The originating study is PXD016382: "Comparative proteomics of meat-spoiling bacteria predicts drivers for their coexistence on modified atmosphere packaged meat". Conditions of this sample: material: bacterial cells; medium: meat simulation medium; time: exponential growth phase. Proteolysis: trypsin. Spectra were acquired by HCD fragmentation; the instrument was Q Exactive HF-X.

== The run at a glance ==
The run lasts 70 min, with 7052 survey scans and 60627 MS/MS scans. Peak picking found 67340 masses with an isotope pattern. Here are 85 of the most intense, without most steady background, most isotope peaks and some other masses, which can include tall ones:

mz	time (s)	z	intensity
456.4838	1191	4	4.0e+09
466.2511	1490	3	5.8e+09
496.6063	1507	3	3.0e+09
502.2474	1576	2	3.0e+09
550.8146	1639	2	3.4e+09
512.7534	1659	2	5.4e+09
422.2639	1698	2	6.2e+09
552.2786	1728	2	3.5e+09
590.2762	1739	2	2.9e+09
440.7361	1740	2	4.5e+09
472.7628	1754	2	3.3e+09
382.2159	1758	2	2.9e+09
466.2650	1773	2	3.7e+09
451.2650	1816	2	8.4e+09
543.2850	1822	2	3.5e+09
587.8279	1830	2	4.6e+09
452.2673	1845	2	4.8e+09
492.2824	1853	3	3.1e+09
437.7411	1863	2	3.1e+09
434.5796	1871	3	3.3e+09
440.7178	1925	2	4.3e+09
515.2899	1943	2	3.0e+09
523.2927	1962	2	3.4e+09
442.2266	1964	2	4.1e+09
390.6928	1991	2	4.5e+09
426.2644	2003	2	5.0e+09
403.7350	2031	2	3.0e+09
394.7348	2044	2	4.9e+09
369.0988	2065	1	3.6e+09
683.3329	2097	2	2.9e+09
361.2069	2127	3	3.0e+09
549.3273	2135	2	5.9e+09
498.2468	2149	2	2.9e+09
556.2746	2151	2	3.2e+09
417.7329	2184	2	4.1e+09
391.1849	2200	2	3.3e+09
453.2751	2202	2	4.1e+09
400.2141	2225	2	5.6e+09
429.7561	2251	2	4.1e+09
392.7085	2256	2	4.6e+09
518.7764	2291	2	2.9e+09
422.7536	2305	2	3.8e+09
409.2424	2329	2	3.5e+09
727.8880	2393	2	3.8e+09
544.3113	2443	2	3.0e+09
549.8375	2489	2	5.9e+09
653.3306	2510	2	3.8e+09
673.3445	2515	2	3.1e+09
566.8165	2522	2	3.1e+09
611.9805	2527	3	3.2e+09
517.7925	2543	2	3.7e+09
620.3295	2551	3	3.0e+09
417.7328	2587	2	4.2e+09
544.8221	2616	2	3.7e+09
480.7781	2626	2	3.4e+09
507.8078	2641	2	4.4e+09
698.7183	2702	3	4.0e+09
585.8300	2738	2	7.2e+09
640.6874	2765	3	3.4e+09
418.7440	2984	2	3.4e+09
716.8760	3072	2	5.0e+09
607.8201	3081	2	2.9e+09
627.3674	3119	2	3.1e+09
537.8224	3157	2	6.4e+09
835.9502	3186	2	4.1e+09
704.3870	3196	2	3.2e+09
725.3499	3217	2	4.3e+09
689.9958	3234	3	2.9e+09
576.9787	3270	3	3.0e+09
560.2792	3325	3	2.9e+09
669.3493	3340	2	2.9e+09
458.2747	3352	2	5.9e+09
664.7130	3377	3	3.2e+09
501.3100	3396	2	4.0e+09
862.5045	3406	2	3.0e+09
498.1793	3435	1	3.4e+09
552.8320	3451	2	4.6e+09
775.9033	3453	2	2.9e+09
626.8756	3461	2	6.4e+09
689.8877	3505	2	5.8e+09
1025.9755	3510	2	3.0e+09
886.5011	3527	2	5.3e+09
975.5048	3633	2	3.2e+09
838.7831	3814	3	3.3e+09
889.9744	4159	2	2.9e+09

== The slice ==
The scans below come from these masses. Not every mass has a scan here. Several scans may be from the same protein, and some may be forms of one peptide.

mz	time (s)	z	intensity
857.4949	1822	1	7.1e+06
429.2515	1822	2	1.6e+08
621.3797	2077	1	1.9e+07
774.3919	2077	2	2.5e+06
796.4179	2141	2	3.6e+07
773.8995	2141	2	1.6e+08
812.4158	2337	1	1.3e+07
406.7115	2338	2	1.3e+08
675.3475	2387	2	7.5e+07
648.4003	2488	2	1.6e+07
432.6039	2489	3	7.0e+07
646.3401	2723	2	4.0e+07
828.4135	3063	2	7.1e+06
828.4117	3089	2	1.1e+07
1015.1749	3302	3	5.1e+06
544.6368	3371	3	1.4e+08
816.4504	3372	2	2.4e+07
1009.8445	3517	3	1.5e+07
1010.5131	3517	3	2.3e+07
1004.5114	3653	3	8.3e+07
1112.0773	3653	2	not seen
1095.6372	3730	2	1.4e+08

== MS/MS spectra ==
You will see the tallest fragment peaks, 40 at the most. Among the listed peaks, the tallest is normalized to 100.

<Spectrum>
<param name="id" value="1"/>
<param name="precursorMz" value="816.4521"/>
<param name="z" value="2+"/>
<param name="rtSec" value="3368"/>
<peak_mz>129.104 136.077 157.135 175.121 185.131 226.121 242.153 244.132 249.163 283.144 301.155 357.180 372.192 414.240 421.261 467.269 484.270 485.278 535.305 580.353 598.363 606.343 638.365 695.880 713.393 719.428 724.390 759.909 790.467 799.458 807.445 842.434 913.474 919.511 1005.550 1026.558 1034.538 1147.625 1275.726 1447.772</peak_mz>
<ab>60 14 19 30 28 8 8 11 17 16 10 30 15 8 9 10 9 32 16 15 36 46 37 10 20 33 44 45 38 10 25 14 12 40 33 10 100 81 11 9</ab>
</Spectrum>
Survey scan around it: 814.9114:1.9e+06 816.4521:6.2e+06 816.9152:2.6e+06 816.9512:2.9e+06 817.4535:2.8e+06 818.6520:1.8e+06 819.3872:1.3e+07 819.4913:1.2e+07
What it could be:
1) IAGDKLDEAIANFVR [confident, 99%]
Peak labels:
  175.121 y1
  421.261 y3
  535.305 y4
  606.343 y5
  719.428 y6
  790.467 y7
  919.511 y8
  1034.538 y9
  1147.625 y10
  1275.726 y11
  638.365 y11++
  695.880 y12++
  1447.772 y13
  724.390 y13++
  759.909 y14++
  185.131 b2
  242.153 b3
  357.180 b4
  485.278 b5
  598.363 b6
  713.393 b7
  842.434 b8
  913.474 b9
  1026.558 b10
  467.269 b5-H2O
  580.353 b6-H2O
  157.135 a2
  807.445 parent-H2O++
  244.132 int DK
  301.155 int GDK
  372.192 int AGDK
  414.240 int GDKL

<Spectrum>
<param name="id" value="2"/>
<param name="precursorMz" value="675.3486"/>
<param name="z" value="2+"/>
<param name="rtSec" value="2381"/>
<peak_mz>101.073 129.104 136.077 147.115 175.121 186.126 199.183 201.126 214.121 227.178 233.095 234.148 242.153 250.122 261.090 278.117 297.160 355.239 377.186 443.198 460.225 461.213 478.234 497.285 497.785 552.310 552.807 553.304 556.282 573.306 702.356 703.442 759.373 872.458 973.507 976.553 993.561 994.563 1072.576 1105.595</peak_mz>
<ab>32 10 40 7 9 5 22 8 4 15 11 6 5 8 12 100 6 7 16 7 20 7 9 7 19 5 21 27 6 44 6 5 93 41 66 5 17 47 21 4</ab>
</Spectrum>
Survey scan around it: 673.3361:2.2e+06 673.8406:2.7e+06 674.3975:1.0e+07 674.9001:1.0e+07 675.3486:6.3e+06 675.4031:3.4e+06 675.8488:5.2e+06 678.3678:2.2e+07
What it could be:
1) YNVTIGEPTAER [confident, 99%]
Peak labels:
  175.121 y1
  573.306 y5
  702.356 y6
  759.373 y7
  872.458 y8
  973.507 y9
  1072.576 y10
  278.117 b2
  377.186 b3
  478.234 b4
  556.282 y5-NH3
  261.090 b2-NH3
  460.225 b4-H2O
  461.213 b4-NH3
  250.122 a2
  186.126 int NV-CO
  201.126 int VT
  214.121 int NV
  136.077 Imm-Y

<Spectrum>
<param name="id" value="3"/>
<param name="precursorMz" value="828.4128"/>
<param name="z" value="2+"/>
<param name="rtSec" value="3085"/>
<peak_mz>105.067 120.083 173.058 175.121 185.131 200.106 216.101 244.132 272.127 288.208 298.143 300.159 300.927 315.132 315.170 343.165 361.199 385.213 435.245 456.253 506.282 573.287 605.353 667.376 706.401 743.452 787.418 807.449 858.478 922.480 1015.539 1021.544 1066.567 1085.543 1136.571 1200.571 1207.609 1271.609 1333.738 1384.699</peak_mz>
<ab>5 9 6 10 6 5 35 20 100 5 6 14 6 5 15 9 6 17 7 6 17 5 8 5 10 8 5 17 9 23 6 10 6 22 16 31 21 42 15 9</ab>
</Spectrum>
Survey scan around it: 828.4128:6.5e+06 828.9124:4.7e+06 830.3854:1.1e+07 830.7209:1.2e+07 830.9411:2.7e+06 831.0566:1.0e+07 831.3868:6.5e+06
What it could be:
1) DGVIADYDTTVAM(ox)IR [confident, 99%]
Peak labels:
  175.121 y1
  288.208 y2
  435.245 y3
  506.282 y4
  605.353 y5
  706.401 y6
  807.449 y7
  922.480 y8
  1085.543 y9
  1200.571 y10
  1271.609 y11
  1384.699 y12
  173.058 b2
  272.127 b3
  385.213 b4
  456.253 b5
  743.452 y7-CH4SO
  858.478 y8-CH4SO
  1021.544 y9-CH4SO
  1136.571 y10-CH4SO
  1207.609 y11-CH4SO
  244.132 a3
  185.131 int IA
  300.159 int IAD

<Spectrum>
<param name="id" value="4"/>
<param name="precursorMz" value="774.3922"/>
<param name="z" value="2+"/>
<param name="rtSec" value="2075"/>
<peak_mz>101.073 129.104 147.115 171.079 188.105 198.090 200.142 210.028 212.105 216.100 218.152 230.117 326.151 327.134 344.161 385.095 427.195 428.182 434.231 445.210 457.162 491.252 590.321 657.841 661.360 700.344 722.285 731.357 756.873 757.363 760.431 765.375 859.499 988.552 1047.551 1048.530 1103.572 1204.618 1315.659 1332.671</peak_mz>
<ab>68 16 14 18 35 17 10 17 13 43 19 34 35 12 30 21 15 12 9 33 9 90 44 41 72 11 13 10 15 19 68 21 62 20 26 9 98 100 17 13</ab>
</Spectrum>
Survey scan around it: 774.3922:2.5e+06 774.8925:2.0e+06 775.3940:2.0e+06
What it could be:
1) NTQTN(deam)EVVAVGSEAK [confident, 99%]
Peak labels:
  147.115 y1
  218.152 y2
  434.231 y4
  491.252 y5
  590.321 y6
  661.360 y7
  760.431 y8
  859.499 y9
  988.552 y10
  1103.572 y11
  1204.618 y12
  1332.671 y13
  216.100 b2
  344.161 b3
  445.210 b4
  129.104 y1-H2O
  200.142 y2-H2O
  1315.659 y13-NH3
  657.841 y13-H2O++
  198.090 b2-H2O
  326.151 b3-H2O
  327.134 b3-NH3
  427.195 b4-H2O
  428.182 b4-NH3
  188.105 a2
  212.105 int TQ-H2O
  230.117 int TQ
  101.073 Imm-Q

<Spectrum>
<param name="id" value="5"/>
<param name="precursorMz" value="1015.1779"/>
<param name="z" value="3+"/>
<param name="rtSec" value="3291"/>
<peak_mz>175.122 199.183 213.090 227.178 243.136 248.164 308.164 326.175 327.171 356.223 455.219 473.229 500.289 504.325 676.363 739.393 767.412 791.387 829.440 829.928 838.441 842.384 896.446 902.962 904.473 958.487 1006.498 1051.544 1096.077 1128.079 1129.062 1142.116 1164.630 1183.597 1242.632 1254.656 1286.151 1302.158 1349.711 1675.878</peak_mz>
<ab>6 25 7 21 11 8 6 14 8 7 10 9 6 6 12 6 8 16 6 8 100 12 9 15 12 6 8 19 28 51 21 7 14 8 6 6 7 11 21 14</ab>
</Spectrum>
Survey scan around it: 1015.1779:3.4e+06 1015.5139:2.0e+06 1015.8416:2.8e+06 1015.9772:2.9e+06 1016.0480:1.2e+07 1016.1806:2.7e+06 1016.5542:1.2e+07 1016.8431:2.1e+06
What it could be:
1) ETLESTQPELAADVIDHGM(ox)VLTGGGAM(ox)LR [possible, 60%]
Peak labels:
  175.122 y1
  829.928 y16++
  958.487 y19++
  1128.079 y22++
  1242.632 y24++
  1286.151 y25++
  473.229 b4
  1096.077 y22-CH4SO++
  1183.597 y23-NH3++
  213.090 b2-H2O
  326.175 b3-H2O
  455.219 b4-H2O
  327.171 int TQP
Further peaks fit a co-eluting peptide: LIEPTQGQLFIDGEEITK (2+, m/z 1016.06): b2 227.178, y2 248.164, b3 356.223, y6 676.363, y7 791.387, y8 904.473, y9 1051.544, y10 1164.630, y12 1349.711, y15 1675.878

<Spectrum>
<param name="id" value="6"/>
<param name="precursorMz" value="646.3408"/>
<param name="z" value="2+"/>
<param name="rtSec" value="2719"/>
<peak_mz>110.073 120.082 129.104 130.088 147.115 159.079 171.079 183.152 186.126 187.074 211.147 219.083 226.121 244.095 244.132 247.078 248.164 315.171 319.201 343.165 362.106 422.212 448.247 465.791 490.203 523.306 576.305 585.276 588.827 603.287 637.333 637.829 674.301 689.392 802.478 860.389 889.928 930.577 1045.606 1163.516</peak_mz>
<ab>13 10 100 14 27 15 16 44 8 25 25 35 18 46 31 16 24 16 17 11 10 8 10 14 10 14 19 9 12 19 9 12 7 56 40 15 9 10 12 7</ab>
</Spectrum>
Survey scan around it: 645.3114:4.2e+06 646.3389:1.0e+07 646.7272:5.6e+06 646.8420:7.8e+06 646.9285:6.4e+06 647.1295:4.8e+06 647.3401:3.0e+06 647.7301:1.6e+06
What it could be:
1) DMDKIIQEATK [confident, 99%]
Peak labels:
  147.115 y1
  248.164 y2
  319.201 y3
  448.247 y4
  576.305 y5
  689.392 y6
  802.478 y7
  930.577 y8
  465.791 y8++
  1045.606 y9
  523.306 y9++
  588.827 y10++
  247.078 b2
  362.106 b3
  490.203 b4
  603.287 b5
  129.104 y1-H2O
  130.088 y1-NH3
  585.276 b5-H2O
  219.083 a2
  637.333 parent-H2O++
  637.829 parent-NH3++
  244.132 int DK

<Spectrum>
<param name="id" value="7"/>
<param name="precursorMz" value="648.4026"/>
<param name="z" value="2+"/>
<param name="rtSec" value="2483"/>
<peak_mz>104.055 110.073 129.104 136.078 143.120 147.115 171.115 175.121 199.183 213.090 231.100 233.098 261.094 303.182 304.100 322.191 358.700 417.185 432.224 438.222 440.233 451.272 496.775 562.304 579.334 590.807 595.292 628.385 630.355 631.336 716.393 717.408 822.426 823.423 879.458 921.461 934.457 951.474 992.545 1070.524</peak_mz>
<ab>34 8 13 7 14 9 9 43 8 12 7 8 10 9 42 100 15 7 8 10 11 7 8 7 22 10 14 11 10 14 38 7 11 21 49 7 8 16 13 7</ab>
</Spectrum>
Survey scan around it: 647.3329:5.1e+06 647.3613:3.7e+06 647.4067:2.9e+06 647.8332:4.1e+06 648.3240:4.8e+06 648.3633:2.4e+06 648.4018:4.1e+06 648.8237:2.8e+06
What it could be:
1) GIVLREPSVVAR [probable, 90%]
Peak labels:
  175.121 y1
  628.385 y6
  171.115 b2
  143.120 a2

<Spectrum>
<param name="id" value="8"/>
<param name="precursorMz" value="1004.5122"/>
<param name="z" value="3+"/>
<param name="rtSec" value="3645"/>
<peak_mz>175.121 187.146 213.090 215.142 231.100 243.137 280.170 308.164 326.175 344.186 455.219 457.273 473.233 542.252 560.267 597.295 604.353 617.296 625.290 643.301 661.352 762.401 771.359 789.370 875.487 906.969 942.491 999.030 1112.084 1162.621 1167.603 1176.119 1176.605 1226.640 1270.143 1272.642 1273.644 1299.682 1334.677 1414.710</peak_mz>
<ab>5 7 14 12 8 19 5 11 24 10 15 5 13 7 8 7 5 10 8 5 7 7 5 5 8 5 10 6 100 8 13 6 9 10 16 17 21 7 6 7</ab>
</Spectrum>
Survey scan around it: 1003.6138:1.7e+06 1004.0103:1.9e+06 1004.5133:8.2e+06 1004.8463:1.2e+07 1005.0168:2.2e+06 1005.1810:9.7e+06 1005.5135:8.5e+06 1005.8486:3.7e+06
What it could be:
1) ETLESTQPELAADVIDHGMVLTGGGAMLR [confident, 99%]
Peak labels:
  175.121 y1
  661.352 y7
  762.401 y8
  875.487 y9
  1162.621 y12
  1299.682 y13
  1414.710 y14
  906.969 y18++
  942.491 y19++
  999.030 y20++
  1112.084 y22++
  1176.119 y23++
  1226.640 y24++
  1270.143 y25++
  1334.677 y26++
  231.100 b2
  344.186 b3
  473.233 b4
  560.267 b5
  789.370 b7
  1167.603 y23-NH3++
  213.090 b2-H2O
  326.175 b3-H2O
  455.219 b4-H2O
  542.252 b5-H2O
  643.301 b6-H2O
  771.359 b7-H2O
  187.146 int TL-CO
  215.142 int TL
  243.137 int LE
  597.295 int PELAAD

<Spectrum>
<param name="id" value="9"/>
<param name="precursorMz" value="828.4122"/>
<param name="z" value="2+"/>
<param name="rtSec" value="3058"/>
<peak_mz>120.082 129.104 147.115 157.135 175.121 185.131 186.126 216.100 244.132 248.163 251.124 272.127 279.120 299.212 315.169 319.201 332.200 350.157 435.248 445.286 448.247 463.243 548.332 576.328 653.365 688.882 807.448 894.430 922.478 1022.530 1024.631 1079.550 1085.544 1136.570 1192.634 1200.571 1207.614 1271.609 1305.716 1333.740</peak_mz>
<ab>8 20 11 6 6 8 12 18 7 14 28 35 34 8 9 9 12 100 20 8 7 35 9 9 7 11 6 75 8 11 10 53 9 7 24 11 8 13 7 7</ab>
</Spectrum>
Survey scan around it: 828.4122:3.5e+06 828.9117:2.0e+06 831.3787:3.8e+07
The same precursor as scan 3 and at about the same time. The peaks in common include that scan's b3, y1, y3, y7, y8, y9, y10 and y11.
What it could be:
1) DGVIADYDTTVAM(ox)IR [probable, 90%]
Peak labels:
  175.121 y1
  435.248 y3
  807.448 y7
  922.478 y8
  1085.544 y9
  1200.571 y10
  1271.609 y11
  272.127 b3
  1136.570 y10-CH4SO
  1207.614 y11-CH4SO
  244.132 a3

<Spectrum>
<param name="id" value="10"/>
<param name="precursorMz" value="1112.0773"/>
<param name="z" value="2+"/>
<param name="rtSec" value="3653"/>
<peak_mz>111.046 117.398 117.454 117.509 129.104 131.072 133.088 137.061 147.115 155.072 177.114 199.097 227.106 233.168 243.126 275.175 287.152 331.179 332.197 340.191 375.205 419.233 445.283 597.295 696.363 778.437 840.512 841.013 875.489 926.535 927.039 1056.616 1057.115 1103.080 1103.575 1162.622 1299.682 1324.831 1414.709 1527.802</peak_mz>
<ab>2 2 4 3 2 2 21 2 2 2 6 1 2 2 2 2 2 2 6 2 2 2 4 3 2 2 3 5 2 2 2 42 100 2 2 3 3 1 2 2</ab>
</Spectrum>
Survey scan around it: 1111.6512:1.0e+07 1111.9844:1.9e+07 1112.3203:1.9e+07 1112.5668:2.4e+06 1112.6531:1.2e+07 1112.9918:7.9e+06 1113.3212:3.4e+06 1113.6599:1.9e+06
Compared with scan 8, this peptide measures about 788.37 Da lighter. Shared peaks include scan 8's y9, y12, y13 and y14.
What it could be:
1) PELAADVIDHGMVLTGGGAMLR [probable, 90%]
Peak labels:
  875.489 y9
  1162.622 y12
  1299.682 y13
  1414.709 y14
  1527.802 y15
  227.106 b2
  340.191 b3
  597.295 b6
  696.363 b7
  1103.080 parent-H2O++
  1103.575 parent-NH3++

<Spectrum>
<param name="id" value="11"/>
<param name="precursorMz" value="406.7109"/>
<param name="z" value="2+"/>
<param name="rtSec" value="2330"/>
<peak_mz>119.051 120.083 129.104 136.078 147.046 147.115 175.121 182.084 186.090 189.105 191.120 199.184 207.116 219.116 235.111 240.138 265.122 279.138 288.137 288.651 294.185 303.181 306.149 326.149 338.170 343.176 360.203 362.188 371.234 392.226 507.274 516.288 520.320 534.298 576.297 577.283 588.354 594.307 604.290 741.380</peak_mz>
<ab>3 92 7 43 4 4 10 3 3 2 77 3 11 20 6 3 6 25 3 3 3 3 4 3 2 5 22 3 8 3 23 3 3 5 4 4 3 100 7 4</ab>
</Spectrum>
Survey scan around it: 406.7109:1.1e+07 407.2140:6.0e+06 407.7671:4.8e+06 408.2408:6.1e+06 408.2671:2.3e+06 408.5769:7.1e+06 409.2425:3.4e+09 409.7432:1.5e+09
What it could be:
1) AFSFGQR [confident, 99%]
Peak labels:
  175.121 y1
  303.181 y2
  360.203 y3
  507.274 y4
  594.307 y5
  741.380 y6
  219.116 b2
  306.149 b3
  343.176 y3-NH3
  576.297 y5-H2O
  577.283 y5-NH3
  288.651 y5-H2O++
  362.188 y6-H2O++
  288.137 b3-H2O
  191.120 a2
  186.090 int GQ
  207.116 int FS-CO
  235.111 int FS
  120.083 Imm-F

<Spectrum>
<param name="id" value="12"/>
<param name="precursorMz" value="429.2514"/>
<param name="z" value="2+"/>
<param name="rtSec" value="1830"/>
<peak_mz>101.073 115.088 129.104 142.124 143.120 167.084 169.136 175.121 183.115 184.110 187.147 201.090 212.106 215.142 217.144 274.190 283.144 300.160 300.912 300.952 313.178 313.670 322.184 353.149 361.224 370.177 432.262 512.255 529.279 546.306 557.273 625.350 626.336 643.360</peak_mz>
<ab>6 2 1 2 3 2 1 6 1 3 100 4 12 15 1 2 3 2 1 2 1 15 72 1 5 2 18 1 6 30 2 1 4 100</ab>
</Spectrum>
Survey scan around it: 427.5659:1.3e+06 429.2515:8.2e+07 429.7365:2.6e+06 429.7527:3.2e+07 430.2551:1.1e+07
What it could be:
1) TLPNASVR [confident, 99%]
Peak labels:
  175.121 y1
  274.190 y2
  361.224 y3
  432.262 y4
  546.306 y5
  643.360 y6
  322.184 y6++
  215.142 b2
  529.279 y5-NH3
  625.350 y6-H2O
  626.336 y6-NH3
  313.178 y6-H2O++
  313.670 y6-NH3++
  187.147 a2
  184.110 int PN-CO
  212.106 int PN
  283.144 int PNA
  370.177 int PNAS

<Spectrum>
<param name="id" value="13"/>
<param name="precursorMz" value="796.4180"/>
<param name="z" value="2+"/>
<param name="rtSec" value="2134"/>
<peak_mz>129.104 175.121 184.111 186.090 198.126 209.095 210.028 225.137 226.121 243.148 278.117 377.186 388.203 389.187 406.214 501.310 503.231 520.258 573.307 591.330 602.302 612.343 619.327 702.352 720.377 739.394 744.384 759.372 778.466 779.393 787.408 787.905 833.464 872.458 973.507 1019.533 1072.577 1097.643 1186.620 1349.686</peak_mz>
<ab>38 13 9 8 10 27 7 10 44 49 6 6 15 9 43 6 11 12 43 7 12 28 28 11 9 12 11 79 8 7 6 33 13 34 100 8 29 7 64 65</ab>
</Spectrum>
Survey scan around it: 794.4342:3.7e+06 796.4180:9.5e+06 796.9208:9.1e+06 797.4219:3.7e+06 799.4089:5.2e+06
Against scan 2, this peptide measures about 242.14 Da heavier. Shared peaks include scan 2's y1, y5, y6, y7, y8, y9 and y10. Shifted by that mass: scan 2's b2 to 520.258 (b4 here), b3 to 619.327 (b5 here), b4 to 720.377 (b6 here).
What it could be:
1) NKYNVTIGEPTAER [confident, 99%]
Peak labels:
  175.121 y1
  573.307 y5
  702.352 y6
  759.372 y7
  872.458 y8
  973.507 y9
  1072.577 y10
  1186.620 y11
  1349.686 y12
  739.394 y13++
  243.148 b2
  406.214 b3
  520.258 b4
  619.327 b5
  720.377 b6
  833.464 b7
  1019.533 b9
  225.137 b2-H2O
  226.121 b2-NH3
  388.203 b3-H2O
  389.187 b3-NH3
  503.231 b4-NH3
  602.302 b5-NH3
  591.330 a5
  787.408 parent-H2O++
  787.905 parent-NH3++
  278.117 int YN
  377.186 int YNV

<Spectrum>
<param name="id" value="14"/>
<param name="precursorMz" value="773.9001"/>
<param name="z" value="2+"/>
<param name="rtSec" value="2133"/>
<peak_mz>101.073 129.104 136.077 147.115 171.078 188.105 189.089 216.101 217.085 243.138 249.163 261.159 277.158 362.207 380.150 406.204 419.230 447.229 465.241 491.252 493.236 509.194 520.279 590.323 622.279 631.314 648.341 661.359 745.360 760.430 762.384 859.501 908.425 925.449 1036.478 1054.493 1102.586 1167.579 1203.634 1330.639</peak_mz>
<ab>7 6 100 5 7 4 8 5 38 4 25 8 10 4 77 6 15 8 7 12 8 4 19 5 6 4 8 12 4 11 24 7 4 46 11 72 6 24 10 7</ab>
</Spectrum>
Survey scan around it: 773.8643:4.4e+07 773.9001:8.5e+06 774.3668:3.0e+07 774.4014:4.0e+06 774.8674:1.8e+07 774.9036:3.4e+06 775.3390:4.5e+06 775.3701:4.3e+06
Relative to scan 4, this peptide measures about 0.98 Da lighter. The peaks in common include that scan's b2, y1, y5, y6, y7, y8 and y9. Shifted by that mass: that scan's y11 to 1102.586, y12 to 1203.634.
What it could be:
1) NTQTNEVVAVGSEAK [probable, 90%]
Peak labels:
  147.115 y1
  491.252 y5
  590.323 y6
  661.359 y7
  760.430 y8
  859.501 y9
  1102.586 y11
  1203.634 y12
  216.101 b2
  129.104 y1-H2O
  188.105 a2
  101.073 Imm-Q
Further peaks fit a co-eluting peptide: TDYIEYNQTGTNK (2+, m/z 773.86): b2 217.085, y2 261.159, y3 362.207, b3 380.150, y4 419.230, b4 493.236, y5 520.279, b5 622.279, y6 648.341, y7 762.384, y8 925.449, y9 1054.493, y10 1167.579, y11 1330.639

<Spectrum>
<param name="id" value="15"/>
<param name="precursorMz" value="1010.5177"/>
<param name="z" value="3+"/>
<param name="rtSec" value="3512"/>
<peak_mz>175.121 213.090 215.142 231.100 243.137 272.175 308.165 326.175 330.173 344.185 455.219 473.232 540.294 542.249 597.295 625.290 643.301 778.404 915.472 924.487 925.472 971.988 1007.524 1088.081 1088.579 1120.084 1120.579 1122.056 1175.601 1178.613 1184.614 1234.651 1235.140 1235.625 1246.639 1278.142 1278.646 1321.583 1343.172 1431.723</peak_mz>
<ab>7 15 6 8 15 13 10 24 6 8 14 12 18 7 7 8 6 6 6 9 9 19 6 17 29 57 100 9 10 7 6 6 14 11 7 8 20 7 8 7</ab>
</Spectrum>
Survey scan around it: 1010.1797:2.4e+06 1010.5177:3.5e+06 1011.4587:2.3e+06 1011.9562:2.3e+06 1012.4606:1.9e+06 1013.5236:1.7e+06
What it could be:
1) ETLESTQPELAADVIDHGMVLTGGGAM(ox)LR with an M+2 precursor [possible, 45%]
2) ETLESTQ(deam)PELAADVIDHGMVLTGGGAM(ox)LR with an M+1 precursor [unlikely, 10%]
3) ETLESTQPELAADVIDHGM(ox)VLTGGGAMLR with an M+2 precursor [unlikely, 5%]
Peak labels under the best match:
  175.121 y1
  778.404 y8
  1178.613 y12
  1120.084 y22++
  1278.142 y25++
  231.100 b2
  344.185 b3
  473.232 b4
  1088.081 y22-CH4SO++
  1175.601 y23-NH3++
  213.090 b2-H2O
  326.175 b3-H2O
  455.219 b4-H2O
  542.249 b5-H2O
  643.301 b6-H2O
  597.295 int PELAAD
  1088.579 y22-CH4SO++ M+1
  1120.579 y22++ M+1
  1278.646 y25++ M+1

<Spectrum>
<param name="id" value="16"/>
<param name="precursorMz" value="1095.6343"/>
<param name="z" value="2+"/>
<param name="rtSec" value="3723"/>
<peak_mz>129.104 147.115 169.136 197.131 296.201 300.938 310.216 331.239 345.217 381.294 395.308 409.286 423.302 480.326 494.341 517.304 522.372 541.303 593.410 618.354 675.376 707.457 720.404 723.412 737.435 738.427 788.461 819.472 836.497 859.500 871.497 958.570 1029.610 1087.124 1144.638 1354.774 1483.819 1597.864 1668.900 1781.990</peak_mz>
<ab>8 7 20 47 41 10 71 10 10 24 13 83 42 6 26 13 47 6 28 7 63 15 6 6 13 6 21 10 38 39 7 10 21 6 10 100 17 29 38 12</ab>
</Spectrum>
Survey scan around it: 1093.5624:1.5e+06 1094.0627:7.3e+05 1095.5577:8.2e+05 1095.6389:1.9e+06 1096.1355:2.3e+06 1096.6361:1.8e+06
What it could be:
1) VPVLIANEPLDAVAIGTGEALK [confident, 99%]
Peak labels:
  147.115 y1
  331.239 y3
  517.304 y5
  618.354 y6
  675.376 y7
  788.461 y8
  859.500 y9
  958.570 y10
  1029.610 y11
  1144.638 y12
  1354.774 y14
  1483.819 y15
  1597.864 y16
  1668.900 y17
  1781.990 y18
  197.131 b2
  296.201 b3
  409.286 b4
  522.372 b5
  593.410 b6
  707.457 b7
  836.497 b8
  129.104 y1-H2O
  819.472 b8-NH3
  169.136 a2
  381.294 a4
  1087.124 parent-NH3++
  310.216 int PVL
  423.302 int PVLI
  494.341 int PVLIA

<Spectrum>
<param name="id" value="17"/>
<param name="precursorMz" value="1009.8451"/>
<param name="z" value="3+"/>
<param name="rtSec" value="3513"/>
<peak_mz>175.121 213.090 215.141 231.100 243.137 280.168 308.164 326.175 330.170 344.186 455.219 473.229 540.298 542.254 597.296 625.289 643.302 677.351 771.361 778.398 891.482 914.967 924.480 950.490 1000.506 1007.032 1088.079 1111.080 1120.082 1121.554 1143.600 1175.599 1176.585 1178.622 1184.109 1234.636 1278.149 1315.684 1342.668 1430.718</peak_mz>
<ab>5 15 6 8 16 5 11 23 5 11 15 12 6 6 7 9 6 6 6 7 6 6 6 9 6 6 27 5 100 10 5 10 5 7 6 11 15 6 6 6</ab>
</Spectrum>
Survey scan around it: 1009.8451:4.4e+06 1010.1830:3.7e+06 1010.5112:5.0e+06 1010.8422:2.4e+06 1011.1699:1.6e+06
Relative to scan 8, the neutral mass is about 16.00 Da heavier. Recurring here: scan 8's b2, b3, b4 and y1. Moved by the same mass: scan 8's y7 to 677.351, y8 to 778.398, y9 to 891.482, y12 to 1178.622, y13 to 1315.684.
What it could be:
1) ETLESTQPELAADVIDHGMVLTGGGAM(ox)LR [confident, 99%]
Peak labels:
  175.121 y1
  677.351 y7
  778.398 y8
  891.482 y9
  1178.622 y12
  1315.684 y13
  1430.718 y14
  914.967 y18++
  950.490 y19++
  1007.032 y20++
  1120.082 y22++
  1184.109 y23++
  1234.636 y24++
  1278.149 y25++
  1342.668 y26++
  231.100 b2
  344.186 b3
  473.229 b4
  1088.079 y22-CH4SO++
  1111.080 y22-H2O++
  1175.599 y23-NH3++
  213.090 b2-H2O
  326.175 b3-H2O
  455.219 b4-H2O
  542.254 b5-H2O
  643.302 b6-H2O
  771.361 b7-H2O
  215.141 int TL
  243.137 int LE
  330.170 int LES
  597.296 int PELAAD

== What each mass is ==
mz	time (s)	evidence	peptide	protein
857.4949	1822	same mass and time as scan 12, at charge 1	TLPNASVR	mreB
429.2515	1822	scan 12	TLPNASVR	mreB
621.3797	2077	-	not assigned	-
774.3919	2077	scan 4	NTQTN(deam)EVVAVGSEAK	mreB
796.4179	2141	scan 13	NKYNVTIGEPTAER	mreB
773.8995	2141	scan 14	NTQTNEVVAVGSEAK	mreB
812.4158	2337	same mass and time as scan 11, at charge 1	AFSFGQR	mreB
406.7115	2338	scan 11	AFSFGQR	mreB
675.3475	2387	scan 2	YNVTIGEPTAER	mreB
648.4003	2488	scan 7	GIVLREPSVVAR	mreB
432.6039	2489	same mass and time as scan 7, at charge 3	GIVLREPSVVAR	mreB
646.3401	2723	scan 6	DMDKIIQEATK	mreB
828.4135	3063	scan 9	DGVIADYDTTVAM(ox)IR	mreB
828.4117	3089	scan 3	DGVIADYDTTVAM(ox)IR	mreB
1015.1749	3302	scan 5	ETLESTQPELAADVIDHGM(ox)VLTGGGAM(ox)LR (uncertain)	mreB, if the peptide is right
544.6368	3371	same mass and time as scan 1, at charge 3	IAGDKLDEAIANFVR	mreB
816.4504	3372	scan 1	IAGDKLDEAIANFVR	mreB
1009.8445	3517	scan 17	ETLESTQPELAADVIDHGMVLTGGGAM(ox)LR	mreB
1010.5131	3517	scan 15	ETLESTQPELAADVIDHGMVLTGGGAM(ox)LR with an M+2 precursor (only a guess)	mreB, if the peptide is right
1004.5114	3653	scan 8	ETLESTQPELAADVIDHGMVLTGGGAMLR	mreB
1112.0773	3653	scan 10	PELAADVIDHGMVLTGGGAMLR	mreB
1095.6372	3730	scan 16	VPVLIANEPLDAVAIGTGEALK	mreB

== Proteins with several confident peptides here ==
- Scans 1, 2, 3, 4, 6, 7, 8, 9, 10, 11, 12, 13, 14, 16 and 17: 12 peptides of Cell shape-determining protein MreB (mreB, A0AB35FY89). These scans cover residues 2-8, 27-53, 71-85, 180-208, 223-230 and 266-327 of its 335 residues. Scans 5 and 15 may belong here too.